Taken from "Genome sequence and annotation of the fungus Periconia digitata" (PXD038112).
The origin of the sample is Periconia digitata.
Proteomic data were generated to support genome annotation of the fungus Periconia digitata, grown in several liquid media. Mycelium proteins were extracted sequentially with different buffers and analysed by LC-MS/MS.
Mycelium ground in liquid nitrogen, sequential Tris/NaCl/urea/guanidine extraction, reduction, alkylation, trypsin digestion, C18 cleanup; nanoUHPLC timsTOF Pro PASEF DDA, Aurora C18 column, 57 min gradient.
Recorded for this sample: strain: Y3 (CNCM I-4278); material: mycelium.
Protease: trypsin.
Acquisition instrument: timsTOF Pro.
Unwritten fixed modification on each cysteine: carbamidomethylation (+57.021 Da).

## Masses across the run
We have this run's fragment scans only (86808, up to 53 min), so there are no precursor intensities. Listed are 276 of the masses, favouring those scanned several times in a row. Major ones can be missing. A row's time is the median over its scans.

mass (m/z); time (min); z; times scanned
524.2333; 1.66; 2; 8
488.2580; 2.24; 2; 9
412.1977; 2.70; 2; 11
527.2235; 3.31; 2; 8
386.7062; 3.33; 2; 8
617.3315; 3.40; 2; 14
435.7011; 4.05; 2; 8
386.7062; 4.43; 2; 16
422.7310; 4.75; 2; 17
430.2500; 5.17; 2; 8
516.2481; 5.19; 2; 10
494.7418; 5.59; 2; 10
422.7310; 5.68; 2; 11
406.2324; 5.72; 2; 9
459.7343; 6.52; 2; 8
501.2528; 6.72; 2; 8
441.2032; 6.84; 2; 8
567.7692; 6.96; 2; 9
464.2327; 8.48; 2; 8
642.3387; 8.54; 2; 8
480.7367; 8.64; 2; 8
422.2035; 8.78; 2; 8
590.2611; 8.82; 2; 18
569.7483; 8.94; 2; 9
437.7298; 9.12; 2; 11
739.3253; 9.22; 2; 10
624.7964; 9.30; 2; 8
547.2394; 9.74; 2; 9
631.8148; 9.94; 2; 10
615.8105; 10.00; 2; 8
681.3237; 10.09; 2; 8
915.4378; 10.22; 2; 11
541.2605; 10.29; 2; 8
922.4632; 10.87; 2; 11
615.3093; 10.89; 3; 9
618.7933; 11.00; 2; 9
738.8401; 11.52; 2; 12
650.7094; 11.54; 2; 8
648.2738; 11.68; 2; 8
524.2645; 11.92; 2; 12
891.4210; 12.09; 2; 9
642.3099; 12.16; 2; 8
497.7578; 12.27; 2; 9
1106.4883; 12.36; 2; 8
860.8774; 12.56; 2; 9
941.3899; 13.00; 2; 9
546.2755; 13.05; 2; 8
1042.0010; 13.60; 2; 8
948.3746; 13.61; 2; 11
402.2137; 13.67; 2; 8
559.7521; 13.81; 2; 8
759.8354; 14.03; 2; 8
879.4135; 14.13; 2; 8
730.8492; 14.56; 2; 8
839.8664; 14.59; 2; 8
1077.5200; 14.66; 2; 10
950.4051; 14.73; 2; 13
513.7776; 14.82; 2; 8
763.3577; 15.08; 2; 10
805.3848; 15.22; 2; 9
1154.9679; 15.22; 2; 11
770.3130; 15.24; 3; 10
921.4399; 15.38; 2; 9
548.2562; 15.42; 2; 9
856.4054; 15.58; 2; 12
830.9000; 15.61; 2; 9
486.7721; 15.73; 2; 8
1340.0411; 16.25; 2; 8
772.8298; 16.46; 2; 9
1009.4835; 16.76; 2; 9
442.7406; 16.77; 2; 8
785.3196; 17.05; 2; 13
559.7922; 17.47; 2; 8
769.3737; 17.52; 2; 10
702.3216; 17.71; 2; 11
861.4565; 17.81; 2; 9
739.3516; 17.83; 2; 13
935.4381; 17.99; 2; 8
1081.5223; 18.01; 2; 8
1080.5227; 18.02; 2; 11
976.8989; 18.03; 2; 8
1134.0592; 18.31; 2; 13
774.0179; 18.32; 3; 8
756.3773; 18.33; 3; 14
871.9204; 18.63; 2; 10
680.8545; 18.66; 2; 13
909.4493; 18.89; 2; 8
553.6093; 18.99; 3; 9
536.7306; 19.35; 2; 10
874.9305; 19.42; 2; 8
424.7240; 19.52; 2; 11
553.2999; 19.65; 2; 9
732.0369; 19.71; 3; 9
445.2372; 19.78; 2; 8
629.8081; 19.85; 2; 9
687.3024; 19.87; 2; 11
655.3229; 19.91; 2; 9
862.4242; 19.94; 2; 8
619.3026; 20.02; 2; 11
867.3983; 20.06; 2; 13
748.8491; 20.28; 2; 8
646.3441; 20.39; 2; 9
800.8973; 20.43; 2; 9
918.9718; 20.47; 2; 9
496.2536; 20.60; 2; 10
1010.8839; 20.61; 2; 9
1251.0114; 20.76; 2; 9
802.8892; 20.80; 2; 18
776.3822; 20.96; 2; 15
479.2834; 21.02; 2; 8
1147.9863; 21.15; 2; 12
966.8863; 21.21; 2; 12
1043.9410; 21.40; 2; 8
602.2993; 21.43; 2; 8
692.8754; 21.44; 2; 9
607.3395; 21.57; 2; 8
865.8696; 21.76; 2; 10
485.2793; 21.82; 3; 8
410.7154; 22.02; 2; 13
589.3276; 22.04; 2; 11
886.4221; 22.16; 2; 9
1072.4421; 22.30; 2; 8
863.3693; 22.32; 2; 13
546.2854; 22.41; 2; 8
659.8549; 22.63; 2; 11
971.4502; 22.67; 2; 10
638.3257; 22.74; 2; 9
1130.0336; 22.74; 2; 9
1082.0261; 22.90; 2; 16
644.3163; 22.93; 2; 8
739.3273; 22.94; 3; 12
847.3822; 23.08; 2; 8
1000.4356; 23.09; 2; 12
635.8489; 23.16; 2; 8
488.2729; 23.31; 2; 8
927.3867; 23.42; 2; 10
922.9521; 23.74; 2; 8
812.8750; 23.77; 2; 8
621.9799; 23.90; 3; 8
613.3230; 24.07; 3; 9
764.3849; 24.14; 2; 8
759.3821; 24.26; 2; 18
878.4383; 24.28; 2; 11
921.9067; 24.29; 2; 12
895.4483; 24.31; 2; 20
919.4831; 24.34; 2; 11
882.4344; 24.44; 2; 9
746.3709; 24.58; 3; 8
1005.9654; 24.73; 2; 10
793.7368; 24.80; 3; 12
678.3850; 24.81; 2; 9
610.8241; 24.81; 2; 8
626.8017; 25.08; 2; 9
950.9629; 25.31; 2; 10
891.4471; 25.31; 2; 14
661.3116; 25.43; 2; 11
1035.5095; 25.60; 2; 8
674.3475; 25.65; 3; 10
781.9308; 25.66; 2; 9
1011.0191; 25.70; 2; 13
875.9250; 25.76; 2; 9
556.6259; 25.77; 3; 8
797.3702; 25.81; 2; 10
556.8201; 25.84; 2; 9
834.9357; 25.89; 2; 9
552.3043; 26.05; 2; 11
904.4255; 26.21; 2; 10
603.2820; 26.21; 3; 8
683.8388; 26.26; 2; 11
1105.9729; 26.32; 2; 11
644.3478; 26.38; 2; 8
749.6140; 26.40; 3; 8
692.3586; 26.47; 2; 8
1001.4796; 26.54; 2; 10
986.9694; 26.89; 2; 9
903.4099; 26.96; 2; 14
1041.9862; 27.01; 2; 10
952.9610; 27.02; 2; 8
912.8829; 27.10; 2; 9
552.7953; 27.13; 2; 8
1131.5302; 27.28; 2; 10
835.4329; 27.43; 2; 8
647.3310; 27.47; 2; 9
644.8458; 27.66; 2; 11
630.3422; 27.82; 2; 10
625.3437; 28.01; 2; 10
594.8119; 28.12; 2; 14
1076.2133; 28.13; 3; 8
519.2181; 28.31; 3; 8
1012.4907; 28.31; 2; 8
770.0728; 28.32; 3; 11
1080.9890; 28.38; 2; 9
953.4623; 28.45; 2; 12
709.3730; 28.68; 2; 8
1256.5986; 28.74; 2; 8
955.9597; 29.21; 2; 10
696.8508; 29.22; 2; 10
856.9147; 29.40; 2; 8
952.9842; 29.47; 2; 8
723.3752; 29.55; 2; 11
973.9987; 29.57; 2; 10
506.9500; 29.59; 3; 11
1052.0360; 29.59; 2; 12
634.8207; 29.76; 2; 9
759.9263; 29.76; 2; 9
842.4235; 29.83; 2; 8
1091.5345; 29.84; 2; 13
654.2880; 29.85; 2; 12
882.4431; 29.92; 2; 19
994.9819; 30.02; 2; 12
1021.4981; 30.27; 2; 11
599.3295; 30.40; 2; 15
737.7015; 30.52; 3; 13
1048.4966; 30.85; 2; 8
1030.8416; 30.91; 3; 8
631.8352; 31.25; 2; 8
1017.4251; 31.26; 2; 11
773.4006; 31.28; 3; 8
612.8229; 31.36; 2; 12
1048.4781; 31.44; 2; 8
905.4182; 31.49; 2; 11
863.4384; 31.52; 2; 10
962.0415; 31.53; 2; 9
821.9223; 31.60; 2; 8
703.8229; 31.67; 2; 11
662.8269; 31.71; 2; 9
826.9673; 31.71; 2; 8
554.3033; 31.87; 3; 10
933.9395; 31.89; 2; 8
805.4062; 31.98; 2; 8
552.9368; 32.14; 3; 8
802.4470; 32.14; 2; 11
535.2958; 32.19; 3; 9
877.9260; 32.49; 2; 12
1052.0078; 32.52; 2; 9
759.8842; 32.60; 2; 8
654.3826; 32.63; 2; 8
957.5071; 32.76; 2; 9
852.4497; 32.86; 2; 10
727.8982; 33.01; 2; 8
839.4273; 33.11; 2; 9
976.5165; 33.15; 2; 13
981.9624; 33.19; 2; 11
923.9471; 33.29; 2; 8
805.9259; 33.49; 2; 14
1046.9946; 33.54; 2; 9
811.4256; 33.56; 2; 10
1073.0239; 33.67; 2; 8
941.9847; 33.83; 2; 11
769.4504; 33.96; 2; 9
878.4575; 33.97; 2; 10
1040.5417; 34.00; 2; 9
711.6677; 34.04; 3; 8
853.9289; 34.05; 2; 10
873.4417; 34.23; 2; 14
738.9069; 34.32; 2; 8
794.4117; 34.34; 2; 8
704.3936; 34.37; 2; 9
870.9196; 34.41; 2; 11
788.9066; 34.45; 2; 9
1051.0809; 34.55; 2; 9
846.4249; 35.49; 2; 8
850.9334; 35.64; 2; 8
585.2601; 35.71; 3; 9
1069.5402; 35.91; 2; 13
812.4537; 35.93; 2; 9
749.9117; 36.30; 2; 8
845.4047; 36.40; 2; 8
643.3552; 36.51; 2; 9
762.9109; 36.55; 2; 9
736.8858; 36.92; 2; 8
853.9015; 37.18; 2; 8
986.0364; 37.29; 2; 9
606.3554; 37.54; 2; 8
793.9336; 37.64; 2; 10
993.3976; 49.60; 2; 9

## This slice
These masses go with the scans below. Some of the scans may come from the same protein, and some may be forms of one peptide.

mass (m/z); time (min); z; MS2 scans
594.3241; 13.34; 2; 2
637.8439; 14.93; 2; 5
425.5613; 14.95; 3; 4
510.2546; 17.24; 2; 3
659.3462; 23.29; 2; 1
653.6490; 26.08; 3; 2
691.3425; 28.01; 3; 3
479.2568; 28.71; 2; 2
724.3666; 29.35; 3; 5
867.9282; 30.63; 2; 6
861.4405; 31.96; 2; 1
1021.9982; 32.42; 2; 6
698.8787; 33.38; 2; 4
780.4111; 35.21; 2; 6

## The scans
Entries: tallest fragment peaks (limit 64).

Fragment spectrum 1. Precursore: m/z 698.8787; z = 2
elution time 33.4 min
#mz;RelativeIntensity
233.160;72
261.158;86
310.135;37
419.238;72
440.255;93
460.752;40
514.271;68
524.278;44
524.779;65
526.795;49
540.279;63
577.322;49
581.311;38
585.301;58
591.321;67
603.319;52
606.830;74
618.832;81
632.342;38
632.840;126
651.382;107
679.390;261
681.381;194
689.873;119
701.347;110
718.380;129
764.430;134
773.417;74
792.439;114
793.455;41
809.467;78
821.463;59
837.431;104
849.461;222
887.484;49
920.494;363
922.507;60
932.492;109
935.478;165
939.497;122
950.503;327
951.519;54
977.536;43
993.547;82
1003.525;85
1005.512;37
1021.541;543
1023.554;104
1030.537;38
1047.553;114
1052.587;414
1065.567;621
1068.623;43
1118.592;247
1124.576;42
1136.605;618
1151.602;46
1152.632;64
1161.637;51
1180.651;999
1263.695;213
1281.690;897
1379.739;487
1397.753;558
Peak identities: a2 233.160; b2 261.158; internal APLH 419.238; y9-18^2 524.278; y9-17^2 524.779; b9^2 526.795; b11-18^2 632.342; b11-17^2 632.840; b6 679.390; precursor-18^2 689.873; y6-17 701.347; y6 718.380; b8 939.497; y8-18 950.503; y9-18 1047.553; b9 1052.587; y9 1065.567; y10-18 1118.592; y10 1136.605; b10 1180.651; b11-18 1263.695; b11 1281.690
Best hit: FIAPLHPYLQTP
Reliability: confident

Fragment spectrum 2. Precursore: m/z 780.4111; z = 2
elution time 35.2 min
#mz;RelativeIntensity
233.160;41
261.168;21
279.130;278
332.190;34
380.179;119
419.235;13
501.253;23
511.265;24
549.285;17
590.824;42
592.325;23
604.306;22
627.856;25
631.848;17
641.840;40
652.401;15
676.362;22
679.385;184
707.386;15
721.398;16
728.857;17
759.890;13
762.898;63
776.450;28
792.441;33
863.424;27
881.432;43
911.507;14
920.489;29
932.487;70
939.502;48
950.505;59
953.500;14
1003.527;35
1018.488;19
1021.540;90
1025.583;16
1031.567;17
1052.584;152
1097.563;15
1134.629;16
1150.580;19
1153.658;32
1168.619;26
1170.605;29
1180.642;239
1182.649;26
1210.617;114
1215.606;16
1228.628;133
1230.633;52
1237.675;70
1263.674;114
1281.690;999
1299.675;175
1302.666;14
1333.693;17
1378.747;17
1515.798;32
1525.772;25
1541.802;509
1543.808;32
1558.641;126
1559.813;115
Compared with scan 1, this peptide measures about 163.06 Da heavier. Recurring here: that scan's b6, b8, b9, b10 and b11. Shifted by that mass: scan 1's y6 to 881.432 (y7 here), y9 to 1228.628 (y10 here), y10 to 1299.675 (y11 here).
Peak identities: a2 233.160; y2 279.130; b3 332.190; y3 380.179; internal APLH 419.235; internal LHPY 511.265; b10^2 590.824; b6 679.385; internal PLHPYL 721.398; y7-18 863.424; y7 881.432; a8 911.507; b8 939.502; y8 1018.488; b9 1052.584; b10 1180.642; y10-18 1210.617; y10 1228.628; b11-18 1263.674; b11 1281.690; y11 1299.675; b12 1378.747; precursor 1559.813
Best hit: FIAPLHPYLQTPY
Reliability: confident

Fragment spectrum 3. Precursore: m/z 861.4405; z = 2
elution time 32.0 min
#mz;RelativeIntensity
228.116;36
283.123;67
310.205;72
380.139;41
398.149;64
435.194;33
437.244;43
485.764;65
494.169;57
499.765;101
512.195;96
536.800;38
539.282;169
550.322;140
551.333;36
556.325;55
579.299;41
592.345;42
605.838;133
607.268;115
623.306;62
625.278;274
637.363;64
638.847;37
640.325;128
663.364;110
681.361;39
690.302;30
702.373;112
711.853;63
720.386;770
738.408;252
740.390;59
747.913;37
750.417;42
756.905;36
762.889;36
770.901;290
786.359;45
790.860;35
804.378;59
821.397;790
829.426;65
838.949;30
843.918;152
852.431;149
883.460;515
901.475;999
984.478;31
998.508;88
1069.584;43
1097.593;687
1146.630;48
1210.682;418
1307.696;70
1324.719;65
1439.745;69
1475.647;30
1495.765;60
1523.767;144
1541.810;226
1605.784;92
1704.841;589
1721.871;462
Peak identities: y2 283.123; y3-18 380.139; y3 398.149; b4 437.244; b9^2 499.765; y4 512.195; internal PVLND 539.282; b5 550.322; b11^2 605.838; y5-18 607.268; y5 625.278; b6 637.363; internal PVLNDT 640.325; y12^2 711.853; b13^2 720.386; b7 738.408; b14^2 770.901; y7-17 804.378; y7 821.397; precursor-18^2 852.431; b8-18 883.460; b8 901.475; y8 984.478; b9 998.508; b10 1097.593; b11 1210.682; b12-17 1307.696; b12 1324.719; b13 1439.745; b14-17 1523.767; y14-17 1605.784; precursor 1721.871
Best hit: VLSHLSTYPVLNDTY
Reliability: confident

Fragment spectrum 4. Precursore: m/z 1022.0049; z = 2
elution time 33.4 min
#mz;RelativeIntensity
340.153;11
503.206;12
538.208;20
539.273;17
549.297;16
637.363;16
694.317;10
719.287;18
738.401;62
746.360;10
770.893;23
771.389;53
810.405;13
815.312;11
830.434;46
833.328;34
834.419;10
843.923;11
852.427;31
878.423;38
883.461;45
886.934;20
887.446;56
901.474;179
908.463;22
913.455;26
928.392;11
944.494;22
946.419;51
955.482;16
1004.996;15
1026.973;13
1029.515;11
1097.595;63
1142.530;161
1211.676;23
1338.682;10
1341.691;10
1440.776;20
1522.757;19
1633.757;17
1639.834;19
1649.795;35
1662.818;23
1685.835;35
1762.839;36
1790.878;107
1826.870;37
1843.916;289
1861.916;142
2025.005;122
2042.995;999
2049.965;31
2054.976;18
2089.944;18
Compared with scan 3, this peptide measures about 321.13 Da heavier. Recurring here: scan 3's b6, b7, b8, b10 and b14^2. Moved by the same mass: scan 3's y3 to 719.287 (y6 here), y4 to 833.328 (y7 here), y5 to 946.419 (y8 here), y7 to 1142.530 (y10 here).
Peak identities: y3 340.153; y4 503.206; b10^2 549.297; b6 637.363; y6 719.287; b7 738.401; b14^2 770.893; y7-18 815.312; y7 833.328; b15-17^2 843.923; b15^2 852.427; b8-18 883.461; b16-18^2 886.934; b16-17^2 887.446; b8 901.474; y8-18 928.392; y8 946.419; b10 1097.595; y10 1142.530; b14-18 1522.757; b15-18 1685.835; b16 1790.878; b17-18 1843.916; b17 1861.916; precursor 2042.995
Best hit: VLSHLSTYPVLNDTYSAY
Reliability: confident

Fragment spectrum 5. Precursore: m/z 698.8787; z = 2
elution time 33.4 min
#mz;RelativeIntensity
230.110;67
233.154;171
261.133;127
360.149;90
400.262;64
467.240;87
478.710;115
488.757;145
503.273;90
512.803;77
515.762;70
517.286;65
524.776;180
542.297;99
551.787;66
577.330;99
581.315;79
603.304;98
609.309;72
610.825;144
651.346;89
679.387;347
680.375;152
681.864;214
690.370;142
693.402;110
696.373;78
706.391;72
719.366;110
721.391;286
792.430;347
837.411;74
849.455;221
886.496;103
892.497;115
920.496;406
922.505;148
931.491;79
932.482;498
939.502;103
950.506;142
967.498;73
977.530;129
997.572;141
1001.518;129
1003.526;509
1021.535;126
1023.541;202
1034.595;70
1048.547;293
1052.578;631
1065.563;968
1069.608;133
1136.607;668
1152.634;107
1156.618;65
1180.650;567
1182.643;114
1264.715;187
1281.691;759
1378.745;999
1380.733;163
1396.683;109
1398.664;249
The same precursor as scan 1 and at about the same time. The peaks in common include scan 1's b6, b8, b9, b10, b11, y9 and y10.
Peak identities: y9-17^2 524.776; y5-18 603.304; b6 679.387; precursor-17^2 690.370; y7-18 837.411; b8 939.502; y8-18 950.506; y9-17 1048.547; b9 1052.578; y9 1065.563; y10 1136.607; b10 1180.650; b11 1281.691
Best hit: FIAPLHPYLQTP
Reliability: confident

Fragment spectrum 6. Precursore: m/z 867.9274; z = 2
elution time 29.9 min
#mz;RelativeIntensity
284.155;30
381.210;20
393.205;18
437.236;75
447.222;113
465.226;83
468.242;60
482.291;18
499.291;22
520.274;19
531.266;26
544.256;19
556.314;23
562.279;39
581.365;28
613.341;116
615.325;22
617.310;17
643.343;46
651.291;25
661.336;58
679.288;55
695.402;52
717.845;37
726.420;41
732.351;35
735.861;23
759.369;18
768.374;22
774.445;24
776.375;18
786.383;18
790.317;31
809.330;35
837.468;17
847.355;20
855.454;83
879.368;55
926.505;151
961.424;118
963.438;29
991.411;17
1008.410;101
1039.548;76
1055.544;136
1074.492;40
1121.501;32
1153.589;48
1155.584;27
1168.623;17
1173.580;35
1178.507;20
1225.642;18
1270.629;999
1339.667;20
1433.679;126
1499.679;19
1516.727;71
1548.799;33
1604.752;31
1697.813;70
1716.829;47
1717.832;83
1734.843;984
Peak identities: b3-18 284.155; y3 381.210; a4 437.236; b4-18 447.222; b4 465.226; y4 468.242; b5 562.279; b6-18 643.343; y6 732.351; y13-17^2 759.369; b7 774.445; y8 961.424; y9 1074.492; y10-18 1155.584; y10 1173.580; y11 1270.629; y12 1433.679; y13-18 1516.727; y14-17 1604.752; precursor 1734.843
Best hit: LSTYPVLNDTYSAYK
Reliability: confident

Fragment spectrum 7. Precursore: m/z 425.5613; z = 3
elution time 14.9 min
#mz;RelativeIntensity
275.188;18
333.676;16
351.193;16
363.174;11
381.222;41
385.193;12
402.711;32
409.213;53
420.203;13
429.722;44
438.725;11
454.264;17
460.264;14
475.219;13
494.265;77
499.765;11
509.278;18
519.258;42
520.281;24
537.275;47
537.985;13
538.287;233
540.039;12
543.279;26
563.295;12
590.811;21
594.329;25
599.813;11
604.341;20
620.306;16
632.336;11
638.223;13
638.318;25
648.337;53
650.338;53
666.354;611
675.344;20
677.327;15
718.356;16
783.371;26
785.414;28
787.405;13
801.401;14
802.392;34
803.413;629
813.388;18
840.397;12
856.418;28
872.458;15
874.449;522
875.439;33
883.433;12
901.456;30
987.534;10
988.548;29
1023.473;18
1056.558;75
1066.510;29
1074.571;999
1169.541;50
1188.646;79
Peak identities: b5-18 454.264; y8^2 494.265; y4-18 520.281; y10^2 594.329; y5-18 648.337; y5 666.354; y6 803.413; y7 874.449; y8 987.534; y9-18 1056.558; y9 1074.571
Best hit: SLSLAHQTYVR
Reliability: confident

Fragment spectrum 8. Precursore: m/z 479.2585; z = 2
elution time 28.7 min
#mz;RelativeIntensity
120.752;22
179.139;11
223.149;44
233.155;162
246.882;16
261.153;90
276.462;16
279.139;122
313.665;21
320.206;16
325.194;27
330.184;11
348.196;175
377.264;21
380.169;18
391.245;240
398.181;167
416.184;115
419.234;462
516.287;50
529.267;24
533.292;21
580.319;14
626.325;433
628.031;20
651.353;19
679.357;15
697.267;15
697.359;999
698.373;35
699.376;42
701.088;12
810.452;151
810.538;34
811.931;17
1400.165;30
Compared with scan 1, the neutral mass is about 439.24 Da lighter. Shared peaks include scan 1's b2. Shifted by that mass: that scan's y6 to 279.139 (y2 here), y9 to 626.325 (y5 here), y10 to 697.359 (y6 here).
Peak identities: b2 261.153; y2 279.139; y5^2 313.665; y3-18 398.181; y3 416.184; internal APLH 419.234; y4 529.267; y5 626.325; y6 697.359; y7 810.452
Best hit: FIAPLHPY
Reliability: confident

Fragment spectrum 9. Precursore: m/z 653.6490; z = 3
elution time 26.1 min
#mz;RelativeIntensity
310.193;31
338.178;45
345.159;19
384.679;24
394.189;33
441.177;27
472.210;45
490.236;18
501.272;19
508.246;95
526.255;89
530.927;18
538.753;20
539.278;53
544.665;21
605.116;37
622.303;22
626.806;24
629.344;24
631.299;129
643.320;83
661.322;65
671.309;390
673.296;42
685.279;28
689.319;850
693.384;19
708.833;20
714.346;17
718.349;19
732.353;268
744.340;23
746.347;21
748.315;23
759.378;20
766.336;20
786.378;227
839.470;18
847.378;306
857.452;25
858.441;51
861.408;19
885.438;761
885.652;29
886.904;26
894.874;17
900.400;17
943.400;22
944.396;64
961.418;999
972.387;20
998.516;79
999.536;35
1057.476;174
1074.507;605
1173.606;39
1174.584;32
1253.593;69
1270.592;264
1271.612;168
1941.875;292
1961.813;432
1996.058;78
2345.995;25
Relative to scan 6, this peptide measures about 224.08 Da heavier. Shared peaks include scan 6's y6, y8 and y9. Moved by the same mass: that scan's b4 to 689.319 (b6 here), b5 to 786.378 (b7 here), b7 to 998.516 (b9 here).
Peak identities: a3 310.193; b3 338.178; b6^2 345.159; b7-18^2 384.679; y8-18^2 472.210; b5-18 508.246; b5 526.255; internal PVLND 539.278; y11-18^2 626.806; y5 631.299; a6 661.322; b6-18 671.309; b6 689.319; y12-17^2 708.833; y6-18 714.346; y6 732.353; b13^2 746.347; b7 786.378; y7 847.378; b8 885.438; y8-18 943.400; y8-17 944.396; y8 961.418; b9 998.516; y9-17 1057.476; y9 1074.507; y11-17 1253.593
Best hit: SHLSTYPVLNDTYSAYK
Reliability: confident

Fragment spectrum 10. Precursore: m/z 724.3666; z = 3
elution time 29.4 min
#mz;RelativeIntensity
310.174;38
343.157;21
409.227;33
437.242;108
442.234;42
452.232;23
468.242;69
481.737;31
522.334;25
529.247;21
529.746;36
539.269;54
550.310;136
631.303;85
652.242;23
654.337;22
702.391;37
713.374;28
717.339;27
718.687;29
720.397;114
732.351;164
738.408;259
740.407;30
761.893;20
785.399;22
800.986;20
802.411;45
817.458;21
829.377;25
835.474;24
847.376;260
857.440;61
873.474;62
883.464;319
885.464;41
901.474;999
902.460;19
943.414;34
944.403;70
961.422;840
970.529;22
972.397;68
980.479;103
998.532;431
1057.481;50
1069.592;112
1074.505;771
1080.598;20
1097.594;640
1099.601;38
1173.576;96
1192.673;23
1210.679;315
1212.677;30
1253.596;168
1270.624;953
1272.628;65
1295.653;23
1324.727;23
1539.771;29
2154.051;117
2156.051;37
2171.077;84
Relative to scan 4, this peptide measures about 128.08 Da heavier. Shared peaks include scan 4's b7, b8 and b10. Moved by the same mass: scan 4's y3 to 468.242 (y4 here), y4 to 631.303 (y5 here), y6 to 847.376 (y7 here), y7 to 961.422 (y8 here), y8 to 1074.505 (y9 here).
Peak identities: y2 310.174; internal LND 343.157; b4 437.242; b8-18^2 442.234; y4 468.242; y9-17^2 529.247; y5 631.303; y12^2 717.339; precursor-17^3 718.687; b7-18 720.397; y6 732.351; b7 738.408; b14-18^2 761.893; y7-18 829.377; y7 847.376; a8 873.474; b8-18 883.464; b8 901.474; y8-18 943.414; y8-17 944.403; y8 961.422; a9 970.529; b9 998.532; y9-17 1057.481; a10 1069.592; y9 1074.505; b10 1097.594; y10 1173.576; b11-18 1192.673; b11 1210.679; y11-17 1253.596; y11 1270.624; b12 1324.727; precursor 2171.077
Best hit: VLSHLSTYPVLNDTYSAYK
Reliability: confident

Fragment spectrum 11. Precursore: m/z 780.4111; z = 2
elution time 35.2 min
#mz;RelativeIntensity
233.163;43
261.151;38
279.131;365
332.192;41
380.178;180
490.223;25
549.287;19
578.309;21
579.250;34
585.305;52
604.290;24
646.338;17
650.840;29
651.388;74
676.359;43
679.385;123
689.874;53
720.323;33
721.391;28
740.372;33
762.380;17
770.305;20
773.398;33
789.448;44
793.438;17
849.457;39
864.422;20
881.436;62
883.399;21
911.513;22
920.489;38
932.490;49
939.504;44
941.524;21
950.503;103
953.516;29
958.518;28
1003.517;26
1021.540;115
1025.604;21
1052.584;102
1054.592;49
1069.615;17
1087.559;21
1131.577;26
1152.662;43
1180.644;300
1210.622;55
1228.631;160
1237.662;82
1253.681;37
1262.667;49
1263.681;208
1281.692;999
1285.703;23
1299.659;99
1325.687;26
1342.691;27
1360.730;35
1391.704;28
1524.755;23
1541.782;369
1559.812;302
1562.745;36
The same precursor as scan 2 and at about the same time. Recurring here: scan 2's b9, b10, b11, y2, y3, y7, y10 and y11.
Peak identities: a2 233.163; y2 279.131; b3 332.192; y3 380.178; y4-18 490.223; y5-17 604.290; a6 651.388; b6 679.385; b12^2 689.874; y7 881.436; b8 939.504; b9 1052.584; y9 1131.577; b10 1180.644; y10-18 1210.622; y10 1228.631; b11-18 1263.681; b11 1281.692; y11 1299.659; b12-18 1360.730; precursor 1559.812
Best hit: FIAPLHPYLQTPY
Reliability: confident

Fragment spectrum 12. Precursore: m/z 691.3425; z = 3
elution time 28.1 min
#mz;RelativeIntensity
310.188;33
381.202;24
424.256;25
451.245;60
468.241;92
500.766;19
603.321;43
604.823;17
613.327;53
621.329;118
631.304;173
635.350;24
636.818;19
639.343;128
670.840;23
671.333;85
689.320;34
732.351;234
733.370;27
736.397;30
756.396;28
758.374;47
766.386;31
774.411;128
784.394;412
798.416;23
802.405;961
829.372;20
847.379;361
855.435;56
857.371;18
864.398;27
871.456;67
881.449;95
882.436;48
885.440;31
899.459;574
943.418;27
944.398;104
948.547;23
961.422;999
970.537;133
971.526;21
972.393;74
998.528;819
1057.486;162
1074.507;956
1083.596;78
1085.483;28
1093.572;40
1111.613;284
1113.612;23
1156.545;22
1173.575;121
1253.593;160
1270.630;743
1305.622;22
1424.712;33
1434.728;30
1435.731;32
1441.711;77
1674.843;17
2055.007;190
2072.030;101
Compared with scan 10, the neutral mass is about 99.07 Da lighter. Shared peaks include scan 10's y4, y5, y6, y7, y8, y9, y10 and y11. Moved by the same mass: scan 10's b7 to 639.343 (b6 here), b8 to 802.405 (b7 here), b9 to 899.459 (b8 here), b10 to 998.528 (b9 here), b11 to 1111.613 (b10 here).
Peak identities: a3 310.188; internal PVLN 424.256; y4 468.241; b11-17^2 604.823; b11^2 613.327; b6-18 621.329; y5 631.304; b6 639.343; b12^2 670.840; y6 732.351; a7 774.411; b7-18 784.394; b7 802.405; y7-18 829.372; y7 847.379; b8-18 881.449; b8 899.459; y8-18 943.418; y8-17 944.398; y8 961.422; a9 970.537; b9 998.528; y9-17 1057.486; y9 1074.507; b10 1111.613; y10-17 1156.545; y10 1173.575; y11-17 1253.593; y11 1270.630; b13-17 1424.712; b13 1441.711; precursor 2072.030
Best hit: LSHLSTYPVLNDTYSAYK
Reliability: confident

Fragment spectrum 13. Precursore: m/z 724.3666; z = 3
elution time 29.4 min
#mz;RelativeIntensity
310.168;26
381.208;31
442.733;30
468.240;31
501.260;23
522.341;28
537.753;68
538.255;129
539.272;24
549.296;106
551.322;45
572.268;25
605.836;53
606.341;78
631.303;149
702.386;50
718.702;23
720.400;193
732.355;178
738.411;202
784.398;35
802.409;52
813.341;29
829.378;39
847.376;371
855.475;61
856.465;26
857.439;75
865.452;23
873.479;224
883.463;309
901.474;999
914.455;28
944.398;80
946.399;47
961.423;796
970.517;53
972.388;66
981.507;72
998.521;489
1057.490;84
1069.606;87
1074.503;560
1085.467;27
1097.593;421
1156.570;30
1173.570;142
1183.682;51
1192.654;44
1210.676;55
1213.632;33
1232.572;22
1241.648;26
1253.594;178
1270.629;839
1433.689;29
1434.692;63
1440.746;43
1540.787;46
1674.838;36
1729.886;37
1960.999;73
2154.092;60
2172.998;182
The same precursor as scan 10 and at about the same time. Recurring here: scan 10's y4, y5, y6, y7, y8, y9, y10 and y11.
Peak identities: y2 310.168; y3 381.208; y4 468.240; y9^2 537.753; b10^2 549.296; b11^2 605.836; b11^2+i 606.341; y5 631.303; precursor-17^3 718.702; b7-18 720.400; y6 732.355; b7 738.411; y7-18 829.378; y7 847.376; a8 873.479; b8-18 883.463; b8 901.474; y8-17 944.398; y8 961.423; b9 998.521; y9-17 1057.490; y9 1074.503; b10 1097.593; y10 1173.570; b11-18 1192.654; b11 1210.676; y11-17 1253.594; y11 1270.629; y12 1433.689; b14 1540.787
Best hit: VLSHLSTYPVLNDTYSAYK
Reliability: confident

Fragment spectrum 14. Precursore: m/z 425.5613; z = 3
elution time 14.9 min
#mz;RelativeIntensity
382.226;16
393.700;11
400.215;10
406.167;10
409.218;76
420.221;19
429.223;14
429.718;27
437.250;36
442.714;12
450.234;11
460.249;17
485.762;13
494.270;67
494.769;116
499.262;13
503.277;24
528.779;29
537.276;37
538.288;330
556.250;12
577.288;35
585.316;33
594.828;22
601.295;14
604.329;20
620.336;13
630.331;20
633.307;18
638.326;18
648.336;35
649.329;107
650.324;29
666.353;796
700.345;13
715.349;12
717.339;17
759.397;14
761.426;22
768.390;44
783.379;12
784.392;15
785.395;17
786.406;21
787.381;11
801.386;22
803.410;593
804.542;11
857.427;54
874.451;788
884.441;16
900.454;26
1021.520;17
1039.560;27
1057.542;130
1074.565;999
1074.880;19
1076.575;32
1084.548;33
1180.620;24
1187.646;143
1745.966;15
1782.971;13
The same precursor as scan 7 and at about the same time. Shared peaks include scan 7's y5, y6, y7, y8^2 and y9.
Peak identities: y6-17^2 393.700; internal SLAH 409.218; y3-17 420.221; y3 437.250; y8-17^2 485.762; y8^2 494.270; y9-18^2 528.779; y10-18^2 585.316; y5-18 648.336; y5-17 649.329; y5 666.353; y6-18 785.395; y6 803.410; y7-17 857.427; y7 874.451; y9-17 1057.542; y9 1074.565; y10 1187.646
Best hit: SLSLAHQTYVR
Reliability: confident

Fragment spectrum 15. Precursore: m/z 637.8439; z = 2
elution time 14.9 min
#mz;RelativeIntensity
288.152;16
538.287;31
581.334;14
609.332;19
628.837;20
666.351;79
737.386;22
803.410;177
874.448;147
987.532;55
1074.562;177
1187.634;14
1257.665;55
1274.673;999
The same neutral mass as scan 7, in a different charge state and at about the same time. Recurring here: that scan's y5, y6, y7, y8 and y9.
Peak identities: b3 288.152; a6 581.334; b6 609.332; precursor-18^2 628.837; y5 666.351; b7 737.386; y6 803.410; y7 874.448; y8 987.532; y9 1074.562; y10 1187.634; precursor 1274.673
Best hit: SLSLAHQTYVR
Reliability: confident

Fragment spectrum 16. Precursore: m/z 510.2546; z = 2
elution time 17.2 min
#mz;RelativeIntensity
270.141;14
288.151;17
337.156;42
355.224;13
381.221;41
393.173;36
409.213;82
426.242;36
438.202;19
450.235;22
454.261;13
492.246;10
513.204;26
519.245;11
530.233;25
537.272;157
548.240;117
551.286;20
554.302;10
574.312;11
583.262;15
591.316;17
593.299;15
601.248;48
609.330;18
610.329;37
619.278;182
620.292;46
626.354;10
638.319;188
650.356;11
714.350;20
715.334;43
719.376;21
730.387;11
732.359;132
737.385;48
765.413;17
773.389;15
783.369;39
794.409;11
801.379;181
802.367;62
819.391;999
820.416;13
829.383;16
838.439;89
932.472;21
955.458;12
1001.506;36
Against scan 7, the neutral mass is about 255.17 Da lighter. Shifted by that mass: scan 7's y6 to 548.240 (y4 here), y7 to 619.278 (y5 here), y8 to 732.359 (y6 here), y9 to 819.391 (y7 here).
Peak identities: b3-18 270.141; b3 288.151; internal AHQ 337.156; y3-18 393.173; internal SLAH 409.213; internal AHQT 438.202; b5-18 454.261; y4-18 530.233; y4 548.240; b6-18 591.316; b6 609.330; y5 619.278; y6-18 714.350; y6-17 715.334; b7-18 719.376; y6 732.359; b7 737.385; y7-18 801.379; y7-17 802.367; y7 819.391; b8-18 820.416; b8 838.439; y8 932.472
Best hit: SLSLAHQTY
Reliability: confident

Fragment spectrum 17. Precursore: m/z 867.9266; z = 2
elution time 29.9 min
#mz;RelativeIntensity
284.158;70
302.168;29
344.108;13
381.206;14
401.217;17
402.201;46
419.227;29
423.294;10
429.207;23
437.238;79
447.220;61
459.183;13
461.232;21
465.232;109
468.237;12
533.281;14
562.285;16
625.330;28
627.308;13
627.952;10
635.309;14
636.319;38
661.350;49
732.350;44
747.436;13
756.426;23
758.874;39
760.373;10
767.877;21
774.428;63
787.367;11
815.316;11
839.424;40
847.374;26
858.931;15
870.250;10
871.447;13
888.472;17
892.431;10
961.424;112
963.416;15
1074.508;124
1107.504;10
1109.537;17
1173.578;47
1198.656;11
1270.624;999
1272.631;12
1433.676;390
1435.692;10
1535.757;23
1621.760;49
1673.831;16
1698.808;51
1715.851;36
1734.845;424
The same precursor as scan 6 and at about the same time. Shared peaks include scan 6's y3, y4, y6, y8, y9, y10, y11 and y12.
Peak identities: b3-18 284.158; b3 302.168; y3 381.206; a4 437.238; b4-18 447.220; internal TYPV 461.232; b4 465.232; y4 468.237; b5 562.285; y11-17^2 627.308; b6 661.350; y6 732.350; b7-18 756.426; y13-18^2 758.874; y13^2 767.877; b7 774.428; y7 847.374; precursor-18^2 858.931; b8-17 871.447; b8 888.472; y8 961.424; y9 1074.508; y10 1173.578; y11 1270.624; y12 1433.676; y14 1621.760; precursor 1734.845
Best hit: LSTYPVLNDTYSAYK
Reliability: confident

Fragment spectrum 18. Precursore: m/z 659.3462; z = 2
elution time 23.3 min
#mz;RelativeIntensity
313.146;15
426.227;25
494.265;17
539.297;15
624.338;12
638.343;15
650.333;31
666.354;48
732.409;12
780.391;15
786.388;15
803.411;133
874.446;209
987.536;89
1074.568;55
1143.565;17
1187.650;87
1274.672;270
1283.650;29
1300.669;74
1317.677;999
Relative to scan 15, the neutral mass is about 43.00 Da heavier. The peaks in common include that scan's y5, y6, y7, y8, y9 and y10. Shifted by that mass: scan 15's b7 to 780.391.
Peak identities: b3-18 313.146; b4-18 426.227; y8^2 494.265; precursor-18^2 650.333; y5 666.354; b7 780.391; y6-17 786.388; y6 803.411; y7 874.446; y8 987.536; y9 1074.568; b10 1143.565; y10 1187.650; precursor 1317.677
Best hit: (carb)-SLSLAHQTYVR
Reliability: probable

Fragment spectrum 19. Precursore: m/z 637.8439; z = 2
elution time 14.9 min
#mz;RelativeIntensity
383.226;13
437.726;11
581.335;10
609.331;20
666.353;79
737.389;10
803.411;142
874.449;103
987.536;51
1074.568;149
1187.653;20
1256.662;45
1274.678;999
Same precursor as scan 15 and at about the same time. Recurring here: scan 15's b6, b7, y5, y6, y7, y8, y9 and y10.
Peak identities: b4-18 383.226; y7^2 437.726; a6 581.335; b6 609.331; y5 666.353; b7 737.389; y6 803.411; y7 874.449; y8 987.536; y9 1074.568; y10 1187.653; precursor 1274.678
Best hit: SLSLAHQTYVR
Reliability: confident

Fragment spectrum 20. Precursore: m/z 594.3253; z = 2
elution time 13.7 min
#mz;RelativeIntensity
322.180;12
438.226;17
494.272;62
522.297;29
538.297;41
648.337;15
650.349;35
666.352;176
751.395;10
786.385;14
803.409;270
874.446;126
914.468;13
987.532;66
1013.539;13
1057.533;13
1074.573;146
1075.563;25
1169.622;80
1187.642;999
Against scan 7, this peptide measures about 87.03 Da lighter. Shared peaks include that scan's y5, y6, y7, y8, y8^2 and y9.
Peak identities: y8^2 494.272; b5 522.297; y4 538.297; y5-18 648.337; b6 650.349; y5 666.352; b7 751.395; y6-17 786.385; y6 803.409; y7 874.446; b8 914.468; y8 987.532; b9 1013.539; y9-17 1057.533; y9 1074.573; precursor 1187.642
Best hit: LSLAHQTYVR
Reliability: confident

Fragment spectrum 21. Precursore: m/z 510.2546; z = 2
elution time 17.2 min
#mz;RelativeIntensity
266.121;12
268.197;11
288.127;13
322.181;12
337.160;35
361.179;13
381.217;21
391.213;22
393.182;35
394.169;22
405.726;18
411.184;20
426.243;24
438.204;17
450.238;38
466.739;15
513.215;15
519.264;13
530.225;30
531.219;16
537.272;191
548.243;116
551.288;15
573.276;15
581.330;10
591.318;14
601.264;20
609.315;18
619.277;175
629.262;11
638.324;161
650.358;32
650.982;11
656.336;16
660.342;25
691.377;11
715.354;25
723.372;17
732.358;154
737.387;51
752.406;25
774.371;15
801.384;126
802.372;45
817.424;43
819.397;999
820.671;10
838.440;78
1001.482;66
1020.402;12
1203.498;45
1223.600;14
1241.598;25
The same precursor as scan 16 and at about the same time. The peaks in common include that scan's b7, b8, y4, y5, y6 and y7.
Peak identities: internal HQ 266.121; internal AHQ 337.160; y3-18 393.182; y3 411.184; internal AHQT 438.204; y8^2 466.739; y4-18 530.225; y4-17 531.219; y4 548.243; b6-18 591.318; y5-18 601.264; y5 619.277; y6 732.358; b7 737.387; y7-18 801.384; y7-17 802.372; y7 819.397; b8 838.440
Best hit: SLSLAHQTY
Reliability: confident

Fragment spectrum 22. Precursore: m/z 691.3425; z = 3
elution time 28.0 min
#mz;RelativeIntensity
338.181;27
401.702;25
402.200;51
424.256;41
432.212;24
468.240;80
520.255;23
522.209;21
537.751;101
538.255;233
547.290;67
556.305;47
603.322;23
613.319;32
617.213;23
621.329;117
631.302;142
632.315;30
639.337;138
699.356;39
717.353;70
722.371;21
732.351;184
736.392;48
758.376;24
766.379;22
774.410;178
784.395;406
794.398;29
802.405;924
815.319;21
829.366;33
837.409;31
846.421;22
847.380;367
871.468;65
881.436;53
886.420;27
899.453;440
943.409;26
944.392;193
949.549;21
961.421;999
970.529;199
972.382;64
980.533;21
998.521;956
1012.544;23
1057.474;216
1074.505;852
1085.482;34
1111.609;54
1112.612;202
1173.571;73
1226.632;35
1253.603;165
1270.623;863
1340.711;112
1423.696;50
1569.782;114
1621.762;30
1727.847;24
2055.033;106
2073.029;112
The same precursor as scan 12 and at about the same time. Shared peaks include that scan's y4, y5, y6, y7, y8, y9, y10 and y11.
Peak identities: b3 338.181; b7^2 401.702; internal PVLN 424.256; y4 468.240; y9^2 537.751; b10^2 556.305; b11^2 613.319; b6-18 621.329; y5 631.302; b6 639.337; y12^2 717.353; y6 732.351; a7 774.410; b7-18 784.395; b14-17^2 794.398; b7 802.405; y7-18 829.366; b15-18^2 837.409; b15^2 846.421; y7 847.380; b8-18 881.436; b8 899.453; y8-18 943.409; y8-17 944.392; y8 961.421; a9 970.529; b9 998.521; y9-17 1057.474; y9 1074.505; b10 1111.609; y10 1173.571; y11-17 1253.603; y11 1270.623; b13-18 1423.696; y14 1621.762
Best hit: LSHLSTYPVLNDTYSAYK
Reliability: confident

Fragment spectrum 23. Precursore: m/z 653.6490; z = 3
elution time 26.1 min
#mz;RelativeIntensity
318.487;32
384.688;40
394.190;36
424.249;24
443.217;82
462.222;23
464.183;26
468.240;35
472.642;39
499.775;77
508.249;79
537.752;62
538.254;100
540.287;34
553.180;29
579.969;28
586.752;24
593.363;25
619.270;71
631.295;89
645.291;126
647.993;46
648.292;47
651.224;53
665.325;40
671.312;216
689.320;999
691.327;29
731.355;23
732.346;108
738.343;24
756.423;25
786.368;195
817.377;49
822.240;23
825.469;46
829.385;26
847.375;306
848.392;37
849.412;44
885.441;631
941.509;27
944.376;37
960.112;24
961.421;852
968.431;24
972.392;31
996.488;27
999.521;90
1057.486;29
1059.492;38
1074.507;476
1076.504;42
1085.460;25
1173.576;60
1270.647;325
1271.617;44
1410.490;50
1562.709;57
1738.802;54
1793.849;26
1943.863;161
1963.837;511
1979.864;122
The same precursor as scan 9 and at about the same time. Shared peaks include scan 9's b6, b7, b8, y5, y6, y7, y8 and y9.
Peak identities: b7-18^2 384.688; internal PVLN 424.249; b8^2 443.217; y4 468.240; b9^2 499.775; b5-18 508.249; y9^2 537.752; y5 631.295; b6-18 671.312; b6 689.320; y6 732.346; b7 786.368; y7-18 829.385; y7 847.375; b8 885.441; y8-17 944.376; y8 961.421; y9-17 1057.486; y9 1074.507; y10 1173.576; y11 1270.647
Best hit: SHLSTYPVLNDTYSAYK
Reliability: probable

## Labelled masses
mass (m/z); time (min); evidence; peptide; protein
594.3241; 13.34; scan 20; LSLAHQTYVR; CAP20-like protein (A0A9W4XNX9)
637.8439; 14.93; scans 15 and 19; SLSLAHQTYVR; CAP20-like protein (A0A9W4XNX9)
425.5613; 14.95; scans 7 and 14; SLSLAHQTYVR; CAP20-like protein (A0A9W4XNX9)
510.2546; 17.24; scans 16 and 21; SLSLAHQTY; CAP20-like protein (A0A9W4XNX9)
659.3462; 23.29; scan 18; (carb)-SLSLAHQTYVR; CAP20-like protein (A0A9W4XNX9)
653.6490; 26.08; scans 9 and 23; SHLSTYPVLNDTYSAYK; CAP20-like protein (A0A9W4XNX9)
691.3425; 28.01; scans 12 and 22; LSHLSTYPVLNDTYSAYK; CAP20-like protein (A0A9W4XNX9)
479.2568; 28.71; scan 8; FIAPLHPY; CAP20-like protein (A0A9W4XNX9)
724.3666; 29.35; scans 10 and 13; VLSHLSTYPVLNDTYSAYK; CAP20-like protein (A0A9W4XNX9)
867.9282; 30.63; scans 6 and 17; LSTYPVLNDTYSAYK; CAP20-like protein (A0A9W4XNX9)
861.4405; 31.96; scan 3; VLSHLSTYPVLNDTY; CAP20-like protein (A0A9W4XNX9)
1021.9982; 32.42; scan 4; VLSHLSTYPVLNDTYSAY; CAP20-like protein (A0A9W4XNX9)
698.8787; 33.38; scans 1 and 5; FIAPLHPYLQTP; CAP20-like protein (A0A9W4XNX9)
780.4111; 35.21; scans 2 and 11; FIAPLHPYLQTPY; CAP20-like protein (A0A9W4XNX9)

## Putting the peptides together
- Scans 1, 2, 3, 4, 5, 6, 7, 8, 9, 10, 11, 12, 13, 14, 15, 16, 17, 18, 19, 20, 21, 22 and 23: 12 peptides of CAP20-like protein (PDIGIT_LOCUS8501, A0A9W4XNX9). These scans cover residues 27-45 and 53-76 of its 188 residues.